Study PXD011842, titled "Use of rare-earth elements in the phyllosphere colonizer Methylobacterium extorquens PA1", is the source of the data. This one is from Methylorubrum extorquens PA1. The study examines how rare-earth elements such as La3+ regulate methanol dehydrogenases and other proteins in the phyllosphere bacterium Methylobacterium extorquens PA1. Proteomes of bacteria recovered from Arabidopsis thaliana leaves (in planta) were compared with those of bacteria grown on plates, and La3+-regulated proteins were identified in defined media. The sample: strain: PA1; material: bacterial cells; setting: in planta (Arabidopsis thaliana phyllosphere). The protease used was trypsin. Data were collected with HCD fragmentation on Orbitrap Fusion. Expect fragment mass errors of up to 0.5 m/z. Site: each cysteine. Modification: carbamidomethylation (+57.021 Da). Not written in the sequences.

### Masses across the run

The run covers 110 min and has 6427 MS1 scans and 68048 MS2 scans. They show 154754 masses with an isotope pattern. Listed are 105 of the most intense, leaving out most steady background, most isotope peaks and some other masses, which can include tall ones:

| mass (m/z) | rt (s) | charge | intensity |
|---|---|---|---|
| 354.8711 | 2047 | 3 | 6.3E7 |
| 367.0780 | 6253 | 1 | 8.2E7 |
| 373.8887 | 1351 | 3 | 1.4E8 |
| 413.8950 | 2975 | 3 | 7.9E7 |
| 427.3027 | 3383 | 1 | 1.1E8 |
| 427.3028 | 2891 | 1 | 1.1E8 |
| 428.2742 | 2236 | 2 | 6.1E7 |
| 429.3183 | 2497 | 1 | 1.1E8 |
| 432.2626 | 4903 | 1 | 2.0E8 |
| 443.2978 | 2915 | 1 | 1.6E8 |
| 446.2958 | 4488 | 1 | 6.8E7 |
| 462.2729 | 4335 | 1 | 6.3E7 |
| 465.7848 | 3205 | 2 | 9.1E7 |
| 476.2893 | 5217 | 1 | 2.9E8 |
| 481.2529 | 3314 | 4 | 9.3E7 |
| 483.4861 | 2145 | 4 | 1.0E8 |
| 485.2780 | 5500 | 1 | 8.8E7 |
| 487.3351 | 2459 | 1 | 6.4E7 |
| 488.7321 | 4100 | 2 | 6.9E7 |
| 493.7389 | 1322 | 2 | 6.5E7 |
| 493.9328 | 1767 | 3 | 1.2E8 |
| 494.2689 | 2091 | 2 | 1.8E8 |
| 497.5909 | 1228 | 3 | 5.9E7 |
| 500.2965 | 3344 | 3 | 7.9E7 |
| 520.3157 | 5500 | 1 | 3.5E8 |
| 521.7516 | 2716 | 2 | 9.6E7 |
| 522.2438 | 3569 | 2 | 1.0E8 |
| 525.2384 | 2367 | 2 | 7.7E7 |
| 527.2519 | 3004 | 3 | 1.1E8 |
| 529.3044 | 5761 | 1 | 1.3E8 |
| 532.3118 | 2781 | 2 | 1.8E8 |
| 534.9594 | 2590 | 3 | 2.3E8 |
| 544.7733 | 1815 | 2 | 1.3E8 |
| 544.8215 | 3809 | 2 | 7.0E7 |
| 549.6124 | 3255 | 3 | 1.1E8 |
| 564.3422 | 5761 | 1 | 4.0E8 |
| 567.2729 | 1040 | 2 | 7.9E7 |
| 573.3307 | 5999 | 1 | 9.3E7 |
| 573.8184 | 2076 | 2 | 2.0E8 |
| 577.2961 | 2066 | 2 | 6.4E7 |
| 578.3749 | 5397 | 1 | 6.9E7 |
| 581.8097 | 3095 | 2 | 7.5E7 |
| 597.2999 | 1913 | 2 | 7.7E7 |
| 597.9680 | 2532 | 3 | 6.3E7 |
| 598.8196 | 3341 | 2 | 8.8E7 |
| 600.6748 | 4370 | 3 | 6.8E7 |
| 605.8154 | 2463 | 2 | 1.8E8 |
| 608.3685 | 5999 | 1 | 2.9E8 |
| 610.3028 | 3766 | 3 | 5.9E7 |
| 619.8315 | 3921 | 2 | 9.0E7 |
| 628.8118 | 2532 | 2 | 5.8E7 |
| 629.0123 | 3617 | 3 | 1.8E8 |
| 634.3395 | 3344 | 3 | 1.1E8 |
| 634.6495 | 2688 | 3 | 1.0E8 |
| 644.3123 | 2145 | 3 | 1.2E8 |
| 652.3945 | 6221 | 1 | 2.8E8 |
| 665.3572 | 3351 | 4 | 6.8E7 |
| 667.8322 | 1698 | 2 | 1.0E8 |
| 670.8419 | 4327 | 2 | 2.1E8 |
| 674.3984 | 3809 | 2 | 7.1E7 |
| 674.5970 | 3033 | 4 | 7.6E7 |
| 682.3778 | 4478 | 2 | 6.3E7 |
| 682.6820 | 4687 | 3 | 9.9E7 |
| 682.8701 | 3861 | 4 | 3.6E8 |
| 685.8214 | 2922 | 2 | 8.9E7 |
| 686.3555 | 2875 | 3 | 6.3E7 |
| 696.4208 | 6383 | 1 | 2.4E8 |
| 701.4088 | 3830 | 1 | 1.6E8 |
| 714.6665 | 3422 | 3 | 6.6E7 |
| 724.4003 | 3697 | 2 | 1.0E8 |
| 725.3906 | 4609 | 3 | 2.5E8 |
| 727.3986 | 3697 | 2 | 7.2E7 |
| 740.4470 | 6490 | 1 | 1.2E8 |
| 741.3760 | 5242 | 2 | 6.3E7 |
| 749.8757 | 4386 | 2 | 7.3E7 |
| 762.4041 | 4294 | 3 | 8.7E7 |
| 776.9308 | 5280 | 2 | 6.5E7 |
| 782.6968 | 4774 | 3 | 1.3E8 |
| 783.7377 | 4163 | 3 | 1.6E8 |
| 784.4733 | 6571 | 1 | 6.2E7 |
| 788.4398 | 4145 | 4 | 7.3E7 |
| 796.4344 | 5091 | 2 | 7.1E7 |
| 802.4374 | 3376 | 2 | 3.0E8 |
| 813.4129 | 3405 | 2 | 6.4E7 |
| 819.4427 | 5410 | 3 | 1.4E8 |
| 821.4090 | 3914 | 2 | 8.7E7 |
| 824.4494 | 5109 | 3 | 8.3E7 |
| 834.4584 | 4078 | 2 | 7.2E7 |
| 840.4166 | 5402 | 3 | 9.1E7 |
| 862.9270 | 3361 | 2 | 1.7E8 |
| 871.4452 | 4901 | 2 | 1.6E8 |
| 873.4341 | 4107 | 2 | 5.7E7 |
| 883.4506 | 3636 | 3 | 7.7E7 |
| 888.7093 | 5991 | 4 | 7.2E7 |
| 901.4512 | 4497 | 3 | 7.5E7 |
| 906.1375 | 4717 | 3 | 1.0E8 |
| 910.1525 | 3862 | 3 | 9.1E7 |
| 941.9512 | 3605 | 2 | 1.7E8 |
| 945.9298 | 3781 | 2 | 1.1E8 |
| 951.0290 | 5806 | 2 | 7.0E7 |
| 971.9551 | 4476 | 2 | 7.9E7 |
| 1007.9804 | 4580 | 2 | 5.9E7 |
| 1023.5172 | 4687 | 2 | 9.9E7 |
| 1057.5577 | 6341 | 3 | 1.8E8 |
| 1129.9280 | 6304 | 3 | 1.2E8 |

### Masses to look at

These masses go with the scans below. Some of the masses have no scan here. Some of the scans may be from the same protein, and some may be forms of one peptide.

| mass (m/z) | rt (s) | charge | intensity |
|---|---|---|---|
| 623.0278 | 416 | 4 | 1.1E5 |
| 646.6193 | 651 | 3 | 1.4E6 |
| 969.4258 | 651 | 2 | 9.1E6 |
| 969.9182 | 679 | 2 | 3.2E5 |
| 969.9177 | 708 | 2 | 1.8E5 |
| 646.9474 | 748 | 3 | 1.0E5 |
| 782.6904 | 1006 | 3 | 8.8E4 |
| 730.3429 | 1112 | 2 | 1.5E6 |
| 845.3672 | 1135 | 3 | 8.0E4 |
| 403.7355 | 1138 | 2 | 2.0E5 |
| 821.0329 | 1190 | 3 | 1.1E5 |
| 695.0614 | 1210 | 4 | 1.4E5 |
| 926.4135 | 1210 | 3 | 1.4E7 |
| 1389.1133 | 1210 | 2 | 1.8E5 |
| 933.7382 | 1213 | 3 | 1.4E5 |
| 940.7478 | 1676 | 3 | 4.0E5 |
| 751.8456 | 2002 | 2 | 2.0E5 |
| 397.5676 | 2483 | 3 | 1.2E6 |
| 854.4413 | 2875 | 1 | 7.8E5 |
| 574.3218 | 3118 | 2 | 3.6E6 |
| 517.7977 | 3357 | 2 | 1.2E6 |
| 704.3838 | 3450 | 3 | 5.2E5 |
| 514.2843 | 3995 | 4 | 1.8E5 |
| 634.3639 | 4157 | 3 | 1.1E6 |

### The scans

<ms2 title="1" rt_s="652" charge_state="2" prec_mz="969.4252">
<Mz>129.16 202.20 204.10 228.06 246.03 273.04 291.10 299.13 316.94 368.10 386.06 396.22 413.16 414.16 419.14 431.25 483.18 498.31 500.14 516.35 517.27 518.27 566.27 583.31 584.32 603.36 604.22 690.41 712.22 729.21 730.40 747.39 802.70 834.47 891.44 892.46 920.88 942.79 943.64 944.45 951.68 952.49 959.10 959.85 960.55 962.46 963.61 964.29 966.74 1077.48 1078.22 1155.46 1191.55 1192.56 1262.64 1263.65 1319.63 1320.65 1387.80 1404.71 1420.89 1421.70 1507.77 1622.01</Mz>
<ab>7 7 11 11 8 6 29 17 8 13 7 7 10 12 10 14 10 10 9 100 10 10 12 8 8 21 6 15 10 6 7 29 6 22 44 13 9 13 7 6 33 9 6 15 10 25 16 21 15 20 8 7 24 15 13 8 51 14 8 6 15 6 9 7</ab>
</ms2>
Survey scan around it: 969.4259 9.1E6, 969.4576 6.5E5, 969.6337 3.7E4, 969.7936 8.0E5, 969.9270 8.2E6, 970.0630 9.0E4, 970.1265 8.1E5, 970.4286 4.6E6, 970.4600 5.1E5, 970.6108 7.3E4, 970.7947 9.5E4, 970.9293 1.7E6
Peaks accounted for: 204.10 is y2, 291.10 is y3, 419.14 is y5, 516.35 is y6, 603.36 is y7, 690.41 is y8, 834.47 is y10, 891.44 is y11, 962.46 is y12, 1077.48 is y13, 1262.64 is y15, 1319.63 is y16, 1507.77 is y18, 246.03 is b3, 431.25 is b5, 518.27 is b6, 129.16 is y1-H2O, 498.31 is y6-H2O, 228.06 is b3-H2O, 299.13 is b4-H2O, 413.16 is b5-H2O, 414.16 is b5-NH3, 500.14 is b6-H2O, 1404.71 is b17-H2O, 747.39 is b9 or y9, 1191.55 is y14 or b14, 960.55 is precursor-H2O++, 517.27 is y6 isotope, 604.22 is y7 isotope, 892.46 is y11 isotope, 963.61 is y12 isotope, 1263.65 is y15 isotope, 1320.65 is y16 isotope
Potential peptides:
  SGTANSTGANDAGSGSSPGASGK [99%]
Source protein: Lipoprotein (BK022_19485, A0A1S1P2C3, Methylorubrum extorquens)

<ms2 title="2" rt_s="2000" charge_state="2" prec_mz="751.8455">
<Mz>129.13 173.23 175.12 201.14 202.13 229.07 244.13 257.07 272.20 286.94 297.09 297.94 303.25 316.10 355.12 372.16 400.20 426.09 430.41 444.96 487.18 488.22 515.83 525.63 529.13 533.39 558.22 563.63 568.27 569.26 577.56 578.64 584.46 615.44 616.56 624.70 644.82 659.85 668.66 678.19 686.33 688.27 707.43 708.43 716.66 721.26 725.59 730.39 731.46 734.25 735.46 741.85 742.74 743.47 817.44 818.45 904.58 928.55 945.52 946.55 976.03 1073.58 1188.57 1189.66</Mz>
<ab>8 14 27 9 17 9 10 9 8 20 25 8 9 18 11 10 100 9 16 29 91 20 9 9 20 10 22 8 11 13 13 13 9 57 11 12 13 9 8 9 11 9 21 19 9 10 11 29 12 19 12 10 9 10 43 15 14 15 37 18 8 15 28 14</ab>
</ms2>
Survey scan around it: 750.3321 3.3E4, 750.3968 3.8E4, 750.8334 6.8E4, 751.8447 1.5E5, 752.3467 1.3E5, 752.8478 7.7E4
Peaks accounted for: 175.12 is y1, 303.25 is y2, 400.20 is y3, 487.18 is y4, 615.44 is y6, 730.39 is y7, 817.44 is y8, 945.52 is y9, 1073.58 is y10, 1188.57 is y11, 202.13 is b2, 430.41 is b4, 686.33 is b6, 297.09 is b3-H2O, 558.22 is b5 or y5, 928.55 is y9-NH3 or b9-NH3, 488.22 is y4 isotope, 616.56 is y6 isotope, 731.46 is y7 isotope, 818.45 is y8 isotope, 946.55 is y9 isotope, 1189.66 is y11 isotope
Potential peptides:
  [Carbamyl]-ASLDQQSDGASPQR [80%]
  something else [20%]
Source protein: 3-hydroxydecanoyl-[acyl-carrier-protein] dehydratase (fabA, A0A1S1P7Z1, Methylorubrum extorquens), if the peptide is right

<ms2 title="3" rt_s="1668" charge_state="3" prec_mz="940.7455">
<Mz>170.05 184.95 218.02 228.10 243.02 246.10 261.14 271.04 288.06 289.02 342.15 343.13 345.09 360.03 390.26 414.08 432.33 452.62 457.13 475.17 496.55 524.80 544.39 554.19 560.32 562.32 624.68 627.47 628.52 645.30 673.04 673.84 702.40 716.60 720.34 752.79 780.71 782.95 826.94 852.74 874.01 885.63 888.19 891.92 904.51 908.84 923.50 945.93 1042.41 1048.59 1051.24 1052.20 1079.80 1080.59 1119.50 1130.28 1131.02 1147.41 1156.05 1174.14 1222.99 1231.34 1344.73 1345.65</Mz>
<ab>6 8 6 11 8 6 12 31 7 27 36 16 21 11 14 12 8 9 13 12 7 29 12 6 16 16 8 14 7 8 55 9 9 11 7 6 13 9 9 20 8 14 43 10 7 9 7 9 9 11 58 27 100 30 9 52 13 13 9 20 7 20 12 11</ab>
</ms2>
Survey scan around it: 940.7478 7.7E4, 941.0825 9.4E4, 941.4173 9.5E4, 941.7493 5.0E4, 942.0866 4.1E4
Peaks accounted for: 390.26 is y3, 904.51 is y9, 496.55 is y10++, 1048.59 is y11, 524.80 is y11++, 1119.50 is y12, 560.32 is y12++, 1344.73 is y15, 673.04 is y15++, 716.60 is y16++, 780.71 is y18++, 852.74 is y20++, 888.19 is y21++, 945.93 is y22++, 1051.24 is y24++, 1079.80 is y25++, 782.95 is y27+++, 1231.34 is y28++, 289.02 is b3, 360.03 is b4, 475.17 is b5, 720.34 is b8, 170.05 is b2-H2O, 271.04 is b3-H2O, 342.15 is b4-H2O, 457.13 is b5-H2O, 645.30 is b7-H2O, 702.40 is b8-H2O, 261.14 is a3, 562.32 is y5 or b6, 1130.28 is y26++ or b27++
Potential peptides:
  [Carbamyl]-SGTADSTGPNDAGSGASPGAAGSGPTSGDKSR [80%]
  something else [20%]
Source protein: Lipoprotein (BK022_19485, A0A1S1P2C3, Methylorubrum extorquens), if the peptide is right

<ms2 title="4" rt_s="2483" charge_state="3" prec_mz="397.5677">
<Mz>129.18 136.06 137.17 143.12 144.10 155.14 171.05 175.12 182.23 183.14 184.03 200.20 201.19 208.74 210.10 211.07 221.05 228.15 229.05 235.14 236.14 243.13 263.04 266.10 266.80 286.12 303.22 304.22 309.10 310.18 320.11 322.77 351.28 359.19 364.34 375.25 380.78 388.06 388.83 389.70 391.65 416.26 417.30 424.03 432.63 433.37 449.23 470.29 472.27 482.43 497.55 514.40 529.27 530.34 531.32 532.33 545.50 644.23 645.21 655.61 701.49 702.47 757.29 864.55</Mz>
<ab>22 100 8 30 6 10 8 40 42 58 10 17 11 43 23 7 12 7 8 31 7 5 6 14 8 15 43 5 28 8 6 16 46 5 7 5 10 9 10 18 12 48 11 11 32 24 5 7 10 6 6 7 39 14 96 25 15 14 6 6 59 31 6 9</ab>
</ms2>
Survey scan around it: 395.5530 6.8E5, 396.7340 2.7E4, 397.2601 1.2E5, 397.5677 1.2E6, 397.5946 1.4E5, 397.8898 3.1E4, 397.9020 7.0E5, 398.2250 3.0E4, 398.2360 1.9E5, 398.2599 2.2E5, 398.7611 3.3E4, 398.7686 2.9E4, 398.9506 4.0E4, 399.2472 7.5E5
Peaks accounted for: 175.12 is y1, 303.22 is y2, 416.26 is y3, 208.74 is y3++, 531.32 is y4, 322.77 is y5++, 701.49 is y6, 351.28 is y6++, 864.55 is y7, 432.63 is y7++, 482.43 is y8++, 228.15 is b2, 388.06 is b7++, 210.10 is b2-H2O, 309.10 is b3-H2O, 472.27 is b4-H2O, 529.27 is b5-H2O, 757.29 is b7-H2O, 200.20 is a2, 391.65 is precursor-H2O+++, 136.06 is imm Y, 417.30 is y3 isotope, 530.34 is b5-H2O isotope, 532.33 is y4 isotope, 702.47 is y6 isotope
Potential peptides:
  QVVYGIDIKR [99%]
Source protein: 3-hydroxydecanoyl-[acyl-carrier-protein] dehydratase (fabA, A0A1S1P7Z1, Methylorubrum extorquens)

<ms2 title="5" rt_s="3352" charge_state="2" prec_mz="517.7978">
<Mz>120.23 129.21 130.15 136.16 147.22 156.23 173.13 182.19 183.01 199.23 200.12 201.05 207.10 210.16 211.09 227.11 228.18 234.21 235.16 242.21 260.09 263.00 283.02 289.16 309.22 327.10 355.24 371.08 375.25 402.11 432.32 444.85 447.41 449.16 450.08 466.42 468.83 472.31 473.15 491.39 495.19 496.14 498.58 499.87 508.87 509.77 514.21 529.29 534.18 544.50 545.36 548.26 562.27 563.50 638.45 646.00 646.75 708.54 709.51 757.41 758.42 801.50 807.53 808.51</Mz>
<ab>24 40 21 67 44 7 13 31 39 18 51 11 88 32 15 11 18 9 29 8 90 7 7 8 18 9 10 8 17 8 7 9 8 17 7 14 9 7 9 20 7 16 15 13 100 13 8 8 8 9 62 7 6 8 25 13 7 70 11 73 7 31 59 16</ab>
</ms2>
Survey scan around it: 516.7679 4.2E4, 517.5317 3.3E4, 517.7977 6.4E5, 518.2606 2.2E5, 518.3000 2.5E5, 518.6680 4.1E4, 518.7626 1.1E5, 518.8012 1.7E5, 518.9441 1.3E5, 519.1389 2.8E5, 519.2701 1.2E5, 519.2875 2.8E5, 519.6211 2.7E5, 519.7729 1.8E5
Relative to scan 4, this peptide measures about 156.10 Da lighter. The peaks in common include scan 4's b2. Moved by the same mass: scan 4's y2 to 147.22 (y1 here), y3 to 260.09 (y2 here), y4 to 375.25 (y3 here), y6 to 545.36 (y5 here), y7 to 708.54 (y6 here).
Peaks accounted for: 147.22 is y1, 260.09 is y2, 375.25 is y3, 545.36 is y5, 708.54 is y6, 807.53 is y7, 228.18 is b2, 327.10 is b3, 129.21 is y1-H2O, 242.21 is y2-H2O, 210.16 is b2-H2O, 309.22 is b3-H2O, 472.31 is b4-H2O, 529.29 is b5-H2O, 757.41 is b7-H2O, 200.12 is a2, 508.87 is precursor-H2O++, 136.16 is imm Y, 709.51 is y6 isotope, 808.51 is y7 isotope
Potential peptides:
  QVVYGIDIK [99%]
Source protein: 3-hydroxydecanoyl-[acyl-carrier-protein] dehydratase (fabA, A0A1S1P7Z1, Methylorubrum extorquens)

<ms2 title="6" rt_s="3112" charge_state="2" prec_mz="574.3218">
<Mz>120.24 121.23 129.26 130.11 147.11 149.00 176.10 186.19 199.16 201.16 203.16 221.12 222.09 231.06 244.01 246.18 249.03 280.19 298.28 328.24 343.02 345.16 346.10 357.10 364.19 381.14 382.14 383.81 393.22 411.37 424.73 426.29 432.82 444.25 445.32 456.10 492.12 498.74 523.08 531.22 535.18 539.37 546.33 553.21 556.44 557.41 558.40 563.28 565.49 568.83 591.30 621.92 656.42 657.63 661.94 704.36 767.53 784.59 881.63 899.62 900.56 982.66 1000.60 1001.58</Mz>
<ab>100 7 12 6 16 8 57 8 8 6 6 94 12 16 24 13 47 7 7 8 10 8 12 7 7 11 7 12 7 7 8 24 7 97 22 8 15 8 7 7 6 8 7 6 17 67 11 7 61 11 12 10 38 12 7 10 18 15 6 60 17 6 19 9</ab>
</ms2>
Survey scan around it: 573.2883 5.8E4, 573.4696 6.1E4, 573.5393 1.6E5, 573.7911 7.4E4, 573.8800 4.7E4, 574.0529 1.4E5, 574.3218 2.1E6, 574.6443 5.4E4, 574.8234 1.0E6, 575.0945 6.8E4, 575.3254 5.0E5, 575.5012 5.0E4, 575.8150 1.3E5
Peaks accounted for: 147.11 is y1, 246.18 is y2, 444.25 is y4, 557.41 is y5, 656.42 is y6, 784.59 is y7, 899.62 is y8, 1000.60 is y9, 249.03 is b2, 364.19 is b3, 492.12 is b4, 591.30 is b5, 704.36 is b6, 1001.58 is b9, 426.29 is y4-H2O, 539.37 is y5-H2O, 767.53 is y7-NH3, 881.63 is y8-H2O, 982.66 is y9-H2O, 231.06 is b2-H2O, 346.10 is b3-H2O, 221.12 is a2, 563.28 is a5, 565.49 is precursor-H2O++, 445.32 is y4 isotope, 558.40 is y5 isotope, 900.56 is y8 isotope
Potential peptides:
  FTDQVLPTVK [99%]
Source protein: 3-hydroxydecanoyl-[acyl-carrier-protein] dehydratase (fabA, A0A1S1P7Z1, Methylorubrum extorquens)

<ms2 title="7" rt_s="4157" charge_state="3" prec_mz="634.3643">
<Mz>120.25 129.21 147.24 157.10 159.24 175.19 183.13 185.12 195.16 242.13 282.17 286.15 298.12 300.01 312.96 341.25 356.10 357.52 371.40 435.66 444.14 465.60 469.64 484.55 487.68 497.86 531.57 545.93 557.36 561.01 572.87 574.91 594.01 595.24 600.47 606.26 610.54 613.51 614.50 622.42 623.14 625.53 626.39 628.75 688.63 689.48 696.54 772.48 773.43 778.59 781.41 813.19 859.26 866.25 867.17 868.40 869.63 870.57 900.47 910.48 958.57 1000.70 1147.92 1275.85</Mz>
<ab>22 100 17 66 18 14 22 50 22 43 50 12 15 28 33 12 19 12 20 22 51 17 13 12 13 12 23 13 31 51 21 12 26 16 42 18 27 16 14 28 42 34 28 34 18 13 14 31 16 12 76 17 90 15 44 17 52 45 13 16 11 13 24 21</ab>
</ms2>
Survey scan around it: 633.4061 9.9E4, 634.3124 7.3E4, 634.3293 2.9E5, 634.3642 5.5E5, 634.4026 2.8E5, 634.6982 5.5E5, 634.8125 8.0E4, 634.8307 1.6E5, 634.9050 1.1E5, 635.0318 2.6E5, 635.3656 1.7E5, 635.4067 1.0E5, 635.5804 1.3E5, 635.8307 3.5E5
Relative to scan 6, this peptide measures about 753.44 Da heavier. Recurring here: scan 6's y1, y4, y5 and y9.
Peaks accounted for: 147.24 is y1, 444.14 is y4, 557.36 is y5, 1000.70 is y9, 1275.85 is y11, 781.41 is y14++, 859.26 is y16++, 185.12 is b2, 242.13 is b3, 341.25 is b4, 623.14 is b12++, 157.10 is a2, 628.75 is precursor-H2O+++
Potential peptides:
  ALGVGEVKFTDQVLPTVK [99%]
Source protein: 3-hydroxydecanoyl-[acyl-carrier-protein] dehydratase (fabA, A0A1S1P7Z1, Methylorubrum extorquens)

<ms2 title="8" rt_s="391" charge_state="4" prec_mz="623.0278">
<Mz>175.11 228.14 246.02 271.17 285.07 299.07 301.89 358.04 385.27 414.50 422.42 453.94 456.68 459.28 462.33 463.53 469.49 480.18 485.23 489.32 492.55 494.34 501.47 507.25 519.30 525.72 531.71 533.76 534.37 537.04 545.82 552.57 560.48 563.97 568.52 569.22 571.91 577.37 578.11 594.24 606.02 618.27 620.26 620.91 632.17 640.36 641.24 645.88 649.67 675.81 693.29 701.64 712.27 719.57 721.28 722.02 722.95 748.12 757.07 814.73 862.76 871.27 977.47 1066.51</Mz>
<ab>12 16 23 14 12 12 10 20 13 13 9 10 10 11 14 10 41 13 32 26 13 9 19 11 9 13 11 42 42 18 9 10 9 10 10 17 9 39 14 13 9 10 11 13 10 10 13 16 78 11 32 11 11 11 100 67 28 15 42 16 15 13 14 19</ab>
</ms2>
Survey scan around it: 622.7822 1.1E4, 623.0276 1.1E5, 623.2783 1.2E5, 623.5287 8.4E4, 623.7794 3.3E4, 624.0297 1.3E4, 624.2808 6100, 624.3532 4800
Peaks accounted for: 175.11 is y1, 569.22 is y5, 485.23 is y10++, 1066.51 is y11, 533.76 is y11++, 577.37 is y12++, 620.91 is y13++, 649.67 is y14++, 693.29 is y15++, 721.28 is y16++, 757.07 is y17++, 871.27 is y19++, 519.30 is b6, 620.26 is b7, 299.07 is b4-H2O, 228.14 is y2-H2O or b3-H2O, 246.02 is y2 or b3, 712.27 is b17++ or y16-H2O++
Potential peptides:
  SGTAN[Deamidated]STGANDAGSGSSPGASGKGHEAR [90%]
Source protein: Lipoprotein (BK022_19485, A0A1S1P2C3, Methylorubrum extorquens)

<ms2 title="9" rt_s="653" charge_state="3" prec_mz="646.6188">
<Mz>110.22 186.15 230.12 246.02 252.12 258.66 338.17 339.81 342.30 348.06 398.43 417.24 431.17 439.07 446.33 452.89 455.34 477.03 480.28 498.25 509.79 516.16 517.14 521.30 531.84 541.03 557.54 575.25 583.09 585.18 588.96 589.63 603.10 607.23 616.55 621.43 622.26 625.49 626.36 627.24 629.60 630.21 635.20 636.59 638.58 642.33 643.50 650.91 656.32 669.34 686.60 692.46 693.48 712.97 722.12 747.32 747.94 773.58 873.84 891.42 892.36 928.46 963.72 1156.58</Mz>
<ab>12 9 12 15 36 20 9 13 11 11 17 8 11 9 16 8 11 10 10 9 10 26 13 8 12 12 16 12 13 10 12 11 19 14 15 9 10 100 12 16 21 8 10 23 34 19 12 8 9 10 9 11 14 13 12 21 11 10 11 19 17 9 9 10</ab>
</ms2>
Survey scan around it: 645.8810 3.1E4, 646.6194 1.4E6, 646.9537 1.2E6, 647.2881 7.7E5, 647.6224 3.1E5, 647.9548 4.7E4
Same neutral mass as scan 1, at another charge and at about the same time. Shared peaks include that scan's b3, b5, y6, y7 and y11.
Peaks accounted for: 516.16 is y6, 258.66 is y6++, 603.10 is y7, 891.42 is y11, 446.33 is y11++, 246.02 is b3, 431.17 is b5, 186.15 is y2-H2O, 498.25 is y6-H2O, 585.18 is y7-H2O, 747.32 is y9 or b9
Potential peptides:
  SGTANSTGANDAGSGSSPGASGK [90%]
Source protein: Lipoprotein (BK022_19485, A0A1S1P2C3, Methylorubrum extorquens)

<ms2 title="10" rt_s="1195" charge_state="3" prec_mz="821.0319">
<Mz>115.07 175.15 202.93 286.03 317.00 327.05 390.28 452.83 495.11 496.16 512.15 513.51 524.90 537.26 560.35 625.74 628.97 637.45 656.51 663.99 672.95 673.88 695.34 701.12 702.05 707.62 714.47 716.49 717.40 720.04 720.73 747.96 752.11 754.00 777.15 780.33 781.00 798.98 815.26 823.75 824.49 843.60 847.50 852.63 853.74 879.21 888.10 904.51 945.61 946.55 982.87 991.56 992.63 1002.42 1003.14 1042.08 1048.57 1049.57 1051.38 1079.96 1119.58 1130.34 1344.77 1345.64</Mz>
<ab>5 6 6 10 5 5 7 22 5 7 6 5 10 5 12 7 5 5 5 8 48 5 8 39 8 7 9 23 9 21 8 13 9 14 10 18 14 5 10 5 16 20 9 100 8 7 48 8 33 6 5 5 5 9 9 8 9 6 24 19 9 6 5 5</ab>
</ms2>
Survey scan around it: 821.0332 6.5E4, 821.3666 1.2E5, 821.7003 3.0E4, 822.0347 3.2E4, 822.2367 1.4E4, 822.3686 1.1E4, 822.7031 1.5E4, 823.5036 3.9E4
Peaks accounted for: 390.28 is y3, 847.50 is y8, 904.51 is y9, 452.83 is y9++, 991.56 is y10, 1048.57 is y11, 524.90 is y11++, 1119.58 is y12, 560.35 is y12++, 1344.77 is y15, 672.95 is y15++, 716.49 is y16++, 752.11 is y17++, 780.33 is y18++, 852.63 is y20++, 888.10 is y21++, 945.61 is y22++, 1051.38 is y24++, 701.12 is y24+++, 1079.96 is y25++, 720.04 is y25+++, 1130.34 is y26++, 754.00 is y26+++, 202.93 is b2, 663.99 is y15-H2O++, 843.60 is y20-H2O++, 1042.08 is y24-H2O++, 286.03 is b3-H2O, 798.98 is b20-H2O++, 1002.42 is y23++ or a12, 1049.57 is y11 isotope, 1345.64 is y15 isotope
Potential peptides:
  DSTGPNDAGSGASPGAAGSGPTSGDKSR [99%]
Source protein: Lipoprotein (BK022_19485, A0A1S1P2C3, Methylorubrum extorquens)

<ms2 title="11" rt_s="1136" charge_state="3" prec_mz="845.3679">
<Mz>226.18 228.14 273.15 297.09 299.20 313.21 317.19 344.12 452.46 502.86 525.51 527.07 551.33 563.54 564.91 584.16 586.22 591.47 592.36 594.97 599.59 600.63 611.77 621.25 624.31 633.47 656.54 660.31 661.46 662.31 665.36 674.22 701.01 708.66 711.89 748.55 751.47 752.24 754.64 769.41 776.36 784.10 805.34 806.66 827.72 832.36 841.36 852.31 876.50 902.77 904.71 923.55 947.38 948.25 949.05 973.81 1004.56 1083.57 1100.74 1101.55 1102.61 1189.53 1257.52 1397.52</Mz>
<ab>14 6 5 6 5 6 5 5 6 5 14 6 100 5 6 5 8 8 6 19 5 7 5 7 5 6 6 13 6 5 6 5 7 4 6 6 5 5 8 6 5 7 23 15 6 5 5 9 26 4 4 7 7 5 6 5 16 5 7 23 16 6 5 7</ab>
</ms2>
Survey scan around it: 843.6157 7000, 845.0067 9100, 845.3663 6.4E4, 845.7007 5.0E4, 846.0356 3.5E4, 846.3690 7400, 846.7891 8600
Peaks accounted for: 748.55 is y8, 805.34 is y9, 876.50 is y10, 947.38 is y11, 1004.56 is y12, 1101.55 is y13, 551.33 is y13++, 594.97 is y14++, 317.19 is b4, 1083.57 is y13-H2O, 228.14 is b3-H2O, 299.20 is b4-H2O, 660.31 is b8-NH3, 1257.52 is b15-H2O, 948.25 is y11 isotope, 1102.61 is y13 isotope
Potential peptides:
  SGTADSTGPNDAGSGASPGAAGSGPTSGDK [90%]
Source protein: Lipoprotein (BK022_19485, A0A1S1P2C3, Methylorubrum extorquens)

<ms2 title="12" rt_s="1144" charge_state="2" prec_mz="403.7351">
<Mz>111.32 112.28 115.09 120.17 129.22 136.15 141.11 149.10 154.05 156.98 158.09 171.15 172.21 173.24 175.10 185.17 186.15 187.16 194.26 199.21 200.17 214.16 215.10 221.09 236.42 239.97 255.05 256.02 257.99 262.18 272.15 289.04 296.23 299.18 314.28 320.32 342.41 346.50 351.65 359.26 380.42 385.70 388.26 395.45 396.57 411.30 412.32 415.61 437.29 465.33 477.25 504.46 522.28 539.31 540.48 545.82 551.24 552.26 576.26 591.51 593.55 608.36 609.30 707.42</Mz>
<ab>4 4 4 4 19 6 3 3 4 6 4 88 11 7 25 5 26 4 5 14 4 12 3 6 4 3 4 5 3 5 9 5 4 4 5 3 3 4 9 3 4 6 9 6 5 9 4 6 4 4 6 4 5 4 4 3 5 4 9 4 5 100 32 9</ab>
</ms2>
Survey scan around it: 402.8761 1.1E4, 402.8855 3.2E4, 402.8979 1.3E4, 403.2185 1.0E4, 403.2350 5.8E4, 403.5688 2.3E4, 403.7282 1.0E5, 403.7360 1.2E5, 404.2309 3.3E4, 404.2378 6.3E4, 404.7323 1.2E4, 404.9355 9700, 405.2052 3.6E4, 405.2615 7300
Peaks accounted for: 175.10 is y1, 388.26 is y3, 608.36 is y5, 707.42 is y6, 199.21 is b2, 171.15 is a2, 136.15 is imm Y, 609.30 is y5 isotope
Potential peptides:
  VVYGGRR [30%]
  something else [70%]
Source protein: Bifunctional cobalt-precorrin-7 (C(5))-methyltransferase/cobalt-precorrin-6B (C(15))-methyltransferase (KEC54_05920, A0AAX3WM54, Methylorubrum extorquens), if the peptide is right

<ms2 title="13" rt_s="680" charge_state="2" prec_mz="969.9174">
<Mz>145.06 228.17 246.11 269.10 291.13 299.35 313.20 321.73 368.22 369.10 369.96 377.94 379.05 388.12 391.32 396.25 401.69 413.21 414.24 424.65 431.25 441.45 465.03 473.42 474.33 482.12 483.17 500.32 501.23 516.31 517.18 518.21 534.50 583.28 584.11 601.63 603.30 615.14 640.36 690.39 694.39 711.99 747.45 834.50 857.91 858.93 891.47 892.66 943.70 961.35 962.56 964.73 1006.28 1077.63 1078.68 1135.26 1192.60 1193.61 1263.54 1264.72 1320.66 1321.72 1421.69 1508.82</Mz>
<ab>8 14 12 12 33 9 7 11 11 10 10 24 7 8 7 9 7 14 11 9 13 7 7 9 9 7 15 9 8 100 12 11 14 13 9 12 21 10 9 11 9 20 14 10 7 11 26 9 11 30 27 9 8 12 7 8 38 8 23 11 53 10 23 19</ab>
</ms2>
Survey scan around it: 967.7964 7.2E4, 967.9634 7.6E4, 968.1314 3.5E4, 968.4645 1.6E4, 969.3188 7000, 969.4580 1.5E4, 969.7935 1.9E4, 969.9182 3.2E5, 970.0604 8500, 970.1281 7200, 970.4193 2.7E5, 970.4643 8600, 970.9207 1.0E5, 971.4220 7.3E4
Relative to scan 1, the neutral mass is about 0.98 Da heavier. Recurring here: that scan's y3, y6, y7, y8, y10, y11, y12 and y13.
Peaks accounted for: 291.13 is y3, 516.31 is y6, 603.30 is y7, 690.39 is y8, 834.50 is y10, 891.47 is y11, 962.56 is y12, 482.12 is y12++, 1077.63 is y13, 1192.60 is y14, 1263.54 is y15, 1320.66 is y16, 1421.69 is y17, 1508.82 is y18, 145.06 is b2, 246.11 is b3, 431.25 is b5, 228.17 is b3-H2O, 299.35 is b4-H2O, 413.21 is b5-H2O, 500.32 is b6-H2O, 747.45 is y9 or b9, 517.18 is y6 isotope, 892.66 is y11 isotope, 1078.68 is y13 isotope, 1193.61 is y14 isotope, 1264.72 is y15 isotope, 1321.72 is y16 isotope
Potential peptides:
  SGTANSTGAN[Deamidated]DAGSGSSPGASGK [98%]
Source protein: Lipoprotein (BK022_19485, A0A1S1P2C3, Methylorubrum extorquens)

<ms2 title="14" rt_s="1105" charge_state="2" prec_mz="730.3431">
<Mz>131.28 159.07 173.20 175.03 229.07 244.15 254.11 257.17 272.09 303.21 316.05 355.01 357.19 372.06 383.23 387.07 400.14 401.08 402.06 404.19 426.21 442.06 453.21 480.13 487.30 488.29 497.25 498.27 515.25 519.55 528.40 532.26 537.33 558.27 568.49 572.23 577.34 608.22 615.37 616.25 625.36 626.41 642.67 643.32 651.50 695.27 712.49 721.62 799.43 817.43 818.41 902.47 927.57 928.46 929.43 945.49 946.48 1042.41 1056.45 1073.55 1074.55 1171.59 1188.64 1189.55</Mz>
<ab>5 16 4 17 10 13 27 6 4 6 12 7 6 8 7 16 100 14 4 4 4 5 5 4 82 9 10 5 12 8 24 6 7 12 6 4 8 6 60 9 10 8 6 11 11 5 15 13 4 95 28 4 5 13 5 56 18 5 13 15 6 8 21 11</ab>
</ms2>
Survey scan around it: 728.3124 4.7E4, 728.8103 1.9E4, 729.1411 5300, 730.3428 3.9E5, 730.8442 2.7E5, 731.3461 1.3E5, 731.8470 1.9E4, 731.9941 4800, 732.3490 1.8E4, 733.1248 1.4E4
Peaks accounted for: 175.03 is y1, 303.21 is y2, 400.14 is y3, 487.30 is y4, 558.27 is y5, 615.37 is y6, 817.43 is y8, 945.49 is y9, 1073.55 is y10, 537.33 is y10++, 1188.64 is y11, 651.50 is y12++, 159.07 is b2, 272.09 is b3, 387.07 is b4, 515.25 is b5, 643.32 is b6, 902.47 is b9, 383.23 is y3-NH3, 799.43 is y8-H2O, 927.57 is y9-H2O, 928.46 is y9-NH3, 1056.45 is y10-NH3, 528.40 is y10-H2O++, 1171.59 is y11-NH3, 254.11 is b3-H2O, 497.25 is b5-H2O, 625.36 is b6-H2O, 1042.41 is b11-H2O, 244.15 is a3, 721.62 is precursor-H2O++, 401.08 is y3 isotope, 488.29 is y4 isotope, 616.25 is y6 isotope, 818.41 is y8 isotope, 929.43 is y9-NH3 isotope, 946.48 is y9 isotope, 1074.55 is y10 isotope, 1189.55 is y11 isotope
Potential peptides:
  ASLDQQSDGASPQR [99%]
Source protein: 3-hydroxydecanoyl-[acyl-carrier-protein] dehydratase (fabA, A0A1S1P7Z1, Methylorubrum extorquens)

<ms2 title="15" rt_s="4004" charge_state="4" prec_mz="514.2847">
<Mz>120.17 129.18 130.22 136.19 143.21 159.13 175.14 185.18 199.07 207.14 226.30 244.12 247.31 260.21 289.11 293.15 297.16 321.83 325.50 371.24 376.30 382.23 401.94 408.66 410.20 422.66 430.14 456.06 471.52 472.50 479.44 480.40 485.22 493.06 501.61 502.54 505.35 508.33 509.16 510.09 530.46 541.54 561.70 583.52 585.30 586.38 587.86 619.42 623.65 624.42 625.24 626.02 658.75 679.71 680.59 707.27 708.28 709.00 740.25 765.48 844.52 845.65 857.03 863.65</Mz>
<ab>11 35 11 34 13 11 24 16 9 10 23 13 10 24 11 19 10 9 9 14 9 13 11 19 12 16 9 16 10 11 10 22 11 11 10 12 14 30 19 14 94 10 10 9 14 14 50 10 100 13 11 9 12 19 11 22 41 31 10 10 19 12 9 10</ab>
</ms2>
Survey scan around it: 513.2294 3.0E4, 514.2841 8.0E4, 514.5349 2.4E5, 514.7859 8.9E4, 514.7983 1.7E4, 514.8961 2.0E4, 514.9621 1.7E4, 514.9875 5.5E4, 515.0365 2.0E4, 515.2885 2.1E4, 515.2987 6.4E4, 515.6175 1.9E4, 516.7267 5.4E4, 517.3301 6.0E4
Peaks accounted for: 175.14 is y1, 530.46 is y9++, 587.86 is y10++, 623.65 is y11++, 708.28 is y13++, 371.24 is y3-NH3, 485.22 is y4-H2O, 297.16 is b3-NH3, 508.33 is b5-H2O, 159.13 is imm W
Potential peptides:
  QGKLVLGIADGWLEADGRR [99%]
Source protein: 3-hydroxydecanoyl-[acyl-carrier-protein] dehydratase (fabA, A0A1S1P7Z1, Methylorubrum extorquens)

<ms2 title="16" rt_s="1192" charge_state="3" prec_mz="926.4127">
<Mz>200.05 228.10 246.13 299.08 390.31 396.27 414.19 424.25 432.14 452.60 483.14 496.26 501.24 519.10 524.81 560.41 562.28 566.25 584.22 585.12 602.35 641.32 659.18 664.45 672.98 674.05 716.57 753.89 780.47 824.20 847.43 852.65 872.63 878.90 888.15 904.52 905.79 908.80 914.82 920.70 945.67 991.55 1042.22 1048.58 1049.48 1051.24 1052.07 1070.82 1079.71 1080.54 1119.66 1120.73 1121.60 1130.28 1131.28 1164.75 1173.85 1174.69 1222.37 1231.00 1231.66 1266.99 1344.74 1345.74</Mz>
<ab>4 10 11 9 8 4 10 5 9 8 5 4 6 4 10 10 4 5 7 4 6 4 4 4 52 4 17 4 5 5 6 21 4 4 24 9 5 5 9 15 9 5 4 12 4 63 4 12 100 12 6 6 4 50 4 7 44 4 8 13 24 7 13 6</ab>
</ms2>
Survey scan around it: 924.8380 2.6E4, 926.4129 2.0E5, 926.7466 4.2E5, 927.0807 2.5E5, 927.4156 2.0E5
Against scan 11, this peptide measures about 243.13 Da heavier. Moved by the same mass, divided by the ion's charge: scan 11's y8 to 991.55 (y10 here), y9 to 1048.58 (y11 here), y10 to 1119.66 (y12 here), y13 to 1344.74 (y15 here), y13++ to 672.98 (y15++ here).
Peaks accounted for: 390.31 is y3, 562.28 is y5, 847.43 is y8, 424.25 is y8++, 904.52 is y9, 991.55 is y10, 1048.58 is y11, 524.81 is y11++, 1119.66 is y12, 560.41 is y12++, 1344.74 is y15, 672.98 is y15++, 716.57 is y16++, 780.47 is y18++, 824.20 is y19++, 852.65 is y20++, 888.15 is y21++, 945.67 is y22++, 1051.24 is y24++, 1079.71 is y25++, 1130.28 is y26++, 1173.85 is y27++, 1231.00 is y28++, 246.13 is b3, 432.14 is b5, 519.10 is b6, 228.10 is b3-H2O, 299.08 is b4-H2O, 414.19 is b5-H2O, 501.24 is b6-H2O, 602.35 is b7-H2O, 920.70 is precursor-H2O+++, 1049.48 is y11 isotope
Potential peptides:
  SGTADSTGPNDAGSGASPGAAGSGPTSGDKSR [99%]
Source protein: Lipoprotein (BK022_19485, A0A1S1P2C3, Methylorubrum extorquens)

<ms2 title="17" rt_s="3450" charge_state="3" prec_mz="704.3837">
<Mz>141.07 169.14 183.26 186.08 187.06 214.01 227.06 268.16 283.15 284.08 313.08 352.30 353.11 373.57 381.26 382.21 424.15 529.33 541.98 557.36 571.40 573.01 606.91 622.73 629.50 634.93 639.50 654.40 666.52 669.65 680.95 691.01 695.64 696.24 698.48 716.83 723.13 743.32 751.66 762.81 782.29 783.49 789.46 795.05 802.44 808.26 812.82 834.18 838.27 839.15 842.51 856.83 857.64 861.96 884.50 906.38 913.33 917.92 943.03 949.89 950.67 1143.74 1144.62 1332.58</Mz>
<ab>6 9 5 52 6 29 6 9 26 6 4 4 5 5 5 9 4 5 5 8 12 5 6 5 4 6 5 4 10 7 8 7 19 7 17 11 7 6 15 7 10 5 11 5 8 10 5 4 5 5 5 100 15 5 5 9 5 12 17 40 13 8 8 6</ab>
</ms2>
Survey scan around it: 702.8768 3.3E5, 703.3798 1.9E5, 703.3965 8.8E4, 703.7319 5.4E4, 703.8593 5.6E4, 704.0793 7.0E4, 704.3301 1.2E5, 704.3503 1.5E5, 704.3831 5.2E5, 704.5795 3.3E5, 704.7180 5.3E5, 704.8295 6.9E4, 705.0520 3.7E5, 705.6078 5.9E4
Peaks accounted for: 789.46 is y7, 1143.74 is y10, 723.13 is y13++, 751.66 is y14++, 808.26 is y15++, 856.83 is y16++, 571.40 is y16+++, 906.38 is y17++, 949.89 is y18++, 214.01 is b2, 283.15 is b3-H2O, 186.08 is a2, 382.21 is b4-H2O or y10+++, 666.52 is y12++ or y19+++, 698.48 is precursor-H2O+++
Potential peptides:
  NVSVPLGLSTPEKPEISSTR [50%]
  NVSVPIGLSTPEKPEISSTR [50%]
The sequence fits with Ile and with Leu.
Source protein: Putative aminohydrolase/amidase (TK0001_1713, A0A2N9ALV1, Methylorubrum extorquens)

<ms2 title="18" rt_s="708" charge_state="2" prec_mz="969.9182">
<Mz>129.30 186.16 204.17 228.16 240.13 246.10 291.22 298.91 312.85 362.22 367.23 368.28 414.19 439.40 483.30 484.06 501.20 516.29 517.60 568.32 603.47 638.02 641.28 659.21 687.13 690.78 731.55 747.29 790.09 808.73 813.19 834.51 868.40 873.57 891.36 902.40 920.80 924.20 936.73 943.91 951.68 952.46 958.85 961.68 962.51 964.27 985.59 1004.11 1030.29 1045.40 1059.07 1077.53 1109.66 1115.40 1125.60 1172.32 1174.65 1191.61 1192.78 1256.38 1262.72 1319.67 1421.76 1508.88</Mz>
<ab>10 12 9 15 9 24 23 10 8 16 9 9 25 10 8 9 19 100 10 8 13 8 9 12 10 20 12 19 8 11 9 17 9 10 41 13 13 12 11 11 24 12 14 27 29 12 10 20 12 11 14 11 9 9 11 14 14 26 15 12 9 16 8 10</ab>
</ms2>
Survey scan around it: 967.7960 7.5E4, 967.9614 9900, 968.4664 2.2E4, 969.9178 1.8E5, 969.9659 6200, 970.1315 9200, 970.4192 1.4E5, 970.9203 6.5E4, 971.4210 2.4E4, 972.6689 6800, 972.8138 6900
Same precursor as scan 13 and at about the same time. A modification may sit on another residue here, which would move the fragments between the two sites. Shared peaks include scan 13's b3, y3, y6, y7, y10, y11, y12 and y13.
Peaks accounted for: 204.17 is y2, 291.22 is y3, 362.22 is y4, 516.29 is y6, 603.47 is y7, 747.29 is y9, 834.51 is y10, 891.36 is y11, 962.51 is y12, 1077.53 is y13, 1191.61 is y14, 1262.72 is y15, 1319.67 is y16, 246.10 is b3, 129.30 is y1-H2O, 186.16 is y2-H2O, 228.16 is b3-H2O, 414.19 is b5-H2O, 501.20 is b6-H2O, 659.21 is b8-H2O, 1174.65 is b14-H2O or y14-NH3, 1192.78 is y14 isotope
Potential peptides:
  SGTAN[Deamidated]STGANDAGSGSSPGASGK [85%]
  something else [15%]
Source protein: Lipoprotein (BK022_19485, A0A1S1P2C3, Methylorubrum extorquens)

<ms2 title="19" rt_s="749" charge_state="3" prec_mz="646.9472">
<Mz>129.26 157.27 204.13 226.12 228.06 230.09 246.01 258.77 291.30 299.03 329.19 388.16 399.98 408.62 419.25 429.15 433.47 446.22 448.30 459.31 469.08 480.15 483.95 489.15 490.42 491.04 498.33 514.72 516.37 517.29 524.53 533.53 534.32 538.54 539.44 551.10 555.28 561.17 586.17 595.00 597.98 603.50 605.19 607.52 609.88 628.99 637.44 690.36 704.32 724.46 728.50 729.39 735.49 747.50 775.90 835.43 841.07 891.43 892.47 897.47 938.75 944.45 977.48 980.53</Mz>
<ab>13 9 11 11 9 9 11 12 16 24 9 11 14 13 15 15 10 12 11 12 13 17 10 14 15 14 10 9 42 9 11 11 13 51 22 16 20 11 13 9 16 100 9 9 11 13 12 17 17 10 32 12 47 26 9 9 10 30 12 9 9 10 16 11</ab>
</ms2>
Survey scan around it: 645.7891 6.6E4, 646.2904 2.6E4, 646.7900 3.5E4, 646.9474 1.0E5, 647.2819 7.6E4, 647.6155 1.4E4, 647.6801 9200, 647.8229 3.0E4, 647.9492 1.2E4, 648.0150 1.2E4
Same neutral mass as scan 13, in a different charge state. A modification may sit on another residue here, which would move the fragments between the two sites. Recurring here: that scan's y3, y6, y7, y8 and y11.
Peaks accounted for: 204.13 is y2, 291.30 is y3, 419.25 is y5, 516.37 is y6, 603.50 is y7, 690.36 is y8, 747.50 is y9, 891.43 is y11, 446.22 is y11++, 977.48 is b11, 498.33 is y6-H2O, 517.29 is y6 isotope, 892.47 is y11 isotope
Potential peptides:
  SGTAN[Deamidated]STGANDAGSGSSPGASGK [50%]
  SGTANSTGAN[Deamidated]DAGSGSSPGASGK [40%]
The peaks do not settle the modification site.
Source protein: Lipoprotein (BK022_19485, A0A1S1P2C3, Methylorubrum extorquens)

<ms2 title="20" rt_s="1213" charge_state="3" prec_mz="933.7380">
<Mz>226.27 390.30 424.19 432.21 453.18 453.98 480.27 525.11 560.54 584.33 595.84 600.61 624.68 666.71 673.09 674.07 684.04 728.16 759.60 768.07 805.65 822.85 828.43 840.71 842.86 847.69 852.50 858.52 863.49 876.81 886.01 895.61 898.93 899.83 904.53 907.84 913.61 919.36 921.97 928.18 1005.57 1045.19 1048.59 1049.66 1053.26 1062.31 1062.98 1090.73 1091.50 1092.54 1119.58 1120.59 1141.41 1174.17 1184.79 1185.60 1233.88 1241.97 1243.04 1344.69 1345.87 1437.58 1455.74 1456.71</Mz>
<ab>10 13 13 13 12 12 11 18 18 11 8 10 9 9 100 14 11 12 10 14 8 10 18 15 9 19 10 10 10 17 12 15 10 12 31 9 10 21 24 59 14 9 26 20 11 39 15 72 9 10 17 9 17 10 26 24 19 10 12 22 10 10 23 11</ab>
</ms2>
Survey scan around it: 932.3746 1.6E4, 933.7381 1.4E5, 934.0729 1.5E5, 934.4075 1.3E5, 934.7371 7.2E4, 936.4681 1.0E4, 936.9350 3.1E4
Peaks accounted for: 390.30 is y3, 904.53 is y9, 1048.59 is y11, 1119.58 is y12, 560.54 is y12++, 595.84 is y13++, 1344.69 is y15, 673.09 is y15++, 852.50 is y20++, 1062.31 is y24++, 1090.73 is y25++, 1141.41 is y26++, 1184.79 is y27++, 1241.97 is y28++, 886.01 is y30+++, 432.21 is b5, 1455.74 is b17, 805.65 is b19++, 1437.58 is b17-H2O, 768.07 is b18-H2O++, 928.18 is precursor-H2O+++, 1049.66 is y11 isotope, 1120.59 is y12 isotope, 1345.87 is y15 isotope, 1456.71 is b17 isotope
Potential peptides:
  SGTADSTGPNDAGSGASPGAAGSGPTSGDKSR with a sodium ion in place of a proton (+21.982 Da) (unlocalised) [40%]
  something else [60%]
Source protein: Lipoprotein (BK022_19485, A0A1S1P2C3, Methylorubrum extorquens), if the peptide is right

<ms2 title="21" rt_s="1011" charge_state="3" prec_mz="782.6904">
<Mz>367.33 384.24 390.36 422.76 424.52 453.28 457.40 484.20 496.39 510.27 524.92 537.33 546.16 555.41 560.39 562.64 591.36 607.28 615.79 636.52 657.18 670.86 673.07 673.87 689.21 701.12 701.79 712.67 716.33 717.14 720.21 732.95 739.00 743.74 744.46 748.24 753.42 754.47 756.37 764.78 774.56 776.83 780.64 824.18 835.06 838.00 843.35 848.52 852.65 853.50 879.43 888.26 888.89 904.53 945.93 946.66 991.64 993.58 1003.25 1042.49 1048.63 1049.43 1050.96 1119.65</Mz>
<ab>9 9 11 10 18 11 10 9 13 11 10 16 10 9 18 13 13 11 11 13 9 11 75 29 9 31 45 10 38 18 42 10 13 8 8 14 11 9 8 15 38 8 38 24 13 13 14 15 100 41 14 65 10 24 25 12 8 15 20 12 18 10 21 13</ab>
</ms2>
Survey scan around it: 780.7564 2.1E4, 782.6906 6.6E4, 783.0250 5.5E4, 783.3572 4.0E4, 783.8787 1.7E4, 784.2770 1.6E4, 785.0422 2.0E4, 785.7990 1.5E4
Against scan 10, this peptide measures about 115.02 Da lighter. The peaks in common include that scan's y15++, y16++, y18++, y20++, y21++, y24++, y24+++ and y25+++.
Peaks accounted for: 390.36 is y3, 904.53 is y9, 991.64 is y10, 1048.63 is y11, 524.92 is y11++, 1119.65 is y12, 673.07 is y15++, 716.33 is y16++, 780.64 is y18++, 824.18 is y19++, 852.65 is y20++, 888.26 is y21++, 1050.96 is y24++, 701.12 is y24+++, 720.21 is y25+++, 776.83 is precursor-H2O+++
Potential peptides:
  STGPNDAGSGASPGAAGSGPTSGDKSR [99%]
Source protein: Lipoprotein (BK022_19485, A0A1S1P2C3, Methylorubrum extorquens)

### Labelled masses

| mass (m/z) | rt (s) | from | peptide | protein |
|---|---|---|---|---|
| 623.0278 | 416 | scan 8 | SGTAN[Deamidated]STGANDAGSGSSPGASGKGHEAR | Lipoprotein (A0A1S1P2C3) |
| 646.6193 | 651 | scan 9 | SGTANSTGANDAGSGSSPGASGK | Lipoprotein (A0A1S1P2C3) |
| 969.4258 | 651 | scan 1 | SGTANSTGANDAGSGSSPGASGK | Lipoprotein (A0A1S1P2C3) |
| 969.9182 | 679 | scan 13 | SGTANSTGAN[Deamidated]DAGSGSSPGASGK | Lipoprotein (A0A1S1P2C3) |
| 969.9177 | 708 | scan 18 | SGTAN[Deamidated]STGANDAGSGSSPGASGK | Lipoprotein (A0A1S1P2C3) |
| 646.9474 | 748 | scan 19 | SGTAN[Deamidated]STGANDAGSGSSPGASGK (site uncertain) | Lipoprotein (A0A1S1P2C3) |
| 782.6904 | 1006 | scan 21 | STGPNDAGSGASPGAAGSGPTSGDKSR | Lipoprotein (A0A1S1P2C3) |
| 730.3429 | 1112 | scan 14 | ASLDQQSDGASPQR | fabA |
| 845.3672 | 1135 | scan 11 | SGTADSTGPNDAGSGASPGAAGSGPTSGDK | Lipoprotein (A0A1S1P2C3) |
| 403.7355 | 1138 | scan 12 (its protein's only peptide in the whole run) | VVYGGRR (only a guess) | Bifunctional cobalt-precorrin-7 (C(5))-methyltransferase/cobalt-precorrin-6B (C(15))-methyltransferase (A0AAX3WM54), if the peptide is right (rests on one peptide) |
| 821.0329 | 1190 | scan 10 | DSTGPNDAGSGASPGAAGSGPTSGDKSR | Lipoprotein (A0A1S1P2C3) |
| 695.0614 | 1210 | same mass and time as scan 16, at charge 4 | SGTADSTGPNDAGSGASPGAAGSGPTSGDKSR | Lipoprotein (A0A1S1P2C3) |
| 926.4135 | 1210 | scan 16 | SGTADSTGPNDAGSGASPGAAGSGPTSGDKSR | Lipoprotein (A0A1S1P2C3) |
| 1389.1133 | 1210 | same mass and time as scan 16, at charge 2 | SGTADSTGPNDAGSGASPGAAGSGPTSGDKSR | Lipoprotein (A0A1S1P2C3) |
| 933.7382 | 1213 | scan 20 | SGTADSTGPNDAGSGASPGAAGSGPTSGDKSR, carrying a sodium ion in place of a proton (+21.982 Da) at an undetermined site (only a guess) | Lipoprotein (A0A1S1P2C3), if the peptide is right |
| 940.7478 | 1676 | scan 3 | [Carbamyl]-SGTADSTGPNDAGSGASPGAAGSGPTSGDKSR (uncertain) | Lipoprotein (A0A1S1P2C3), if the peptide is right |
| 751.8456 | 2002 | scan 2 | [Carbamyl]-ASLDQQSDGASPQR (uncertain) | fabA, if the peptide is right |
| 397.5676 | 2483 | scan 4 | QVVYGIDIKR | fabA |
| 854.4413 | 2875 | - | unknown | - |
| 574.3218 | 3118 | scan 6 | FTDQVLPTVK | fabA |
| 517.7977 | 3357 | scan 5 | QVVYGIDIK | fabA |
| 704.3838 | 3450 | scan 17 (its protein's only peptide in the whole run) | NVSVPLGLSTPEKPEISSTR (I or L uncertain) | Putative aminohydrolase/amidase (A0A2N9ALV1) (rests on one peptide) |
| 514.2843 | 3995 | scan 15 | QGKLVLGIADGWLEADGRR | fabA |
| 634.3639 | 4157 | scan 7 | ALGVGEVKFTDQVLPTVK | fabA |

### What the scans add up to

- Scans 1, 8, 9, 10, 11, 13, 16, 18, 19 and 21: 6 peptides of Lipoprotein (BK022_19485, A0A1S1P2C3, Methylorubrum extorquens). These scans cover residues 32-91 of its 91 residues. Scans 3 and 20 may belong here too.
- Scans 4, 5, 6, 7, 14 and 15: 6 peptides of 3-hydroxydecanoyl-[acyl-carrier-protein] dehydratase (fabA, A0A1S1P7Z1, Methylorubrum extorquens). These scans cover residues 2-15, 117-144 and 147-165 of its 179 residues. Scan 2 may belong here too.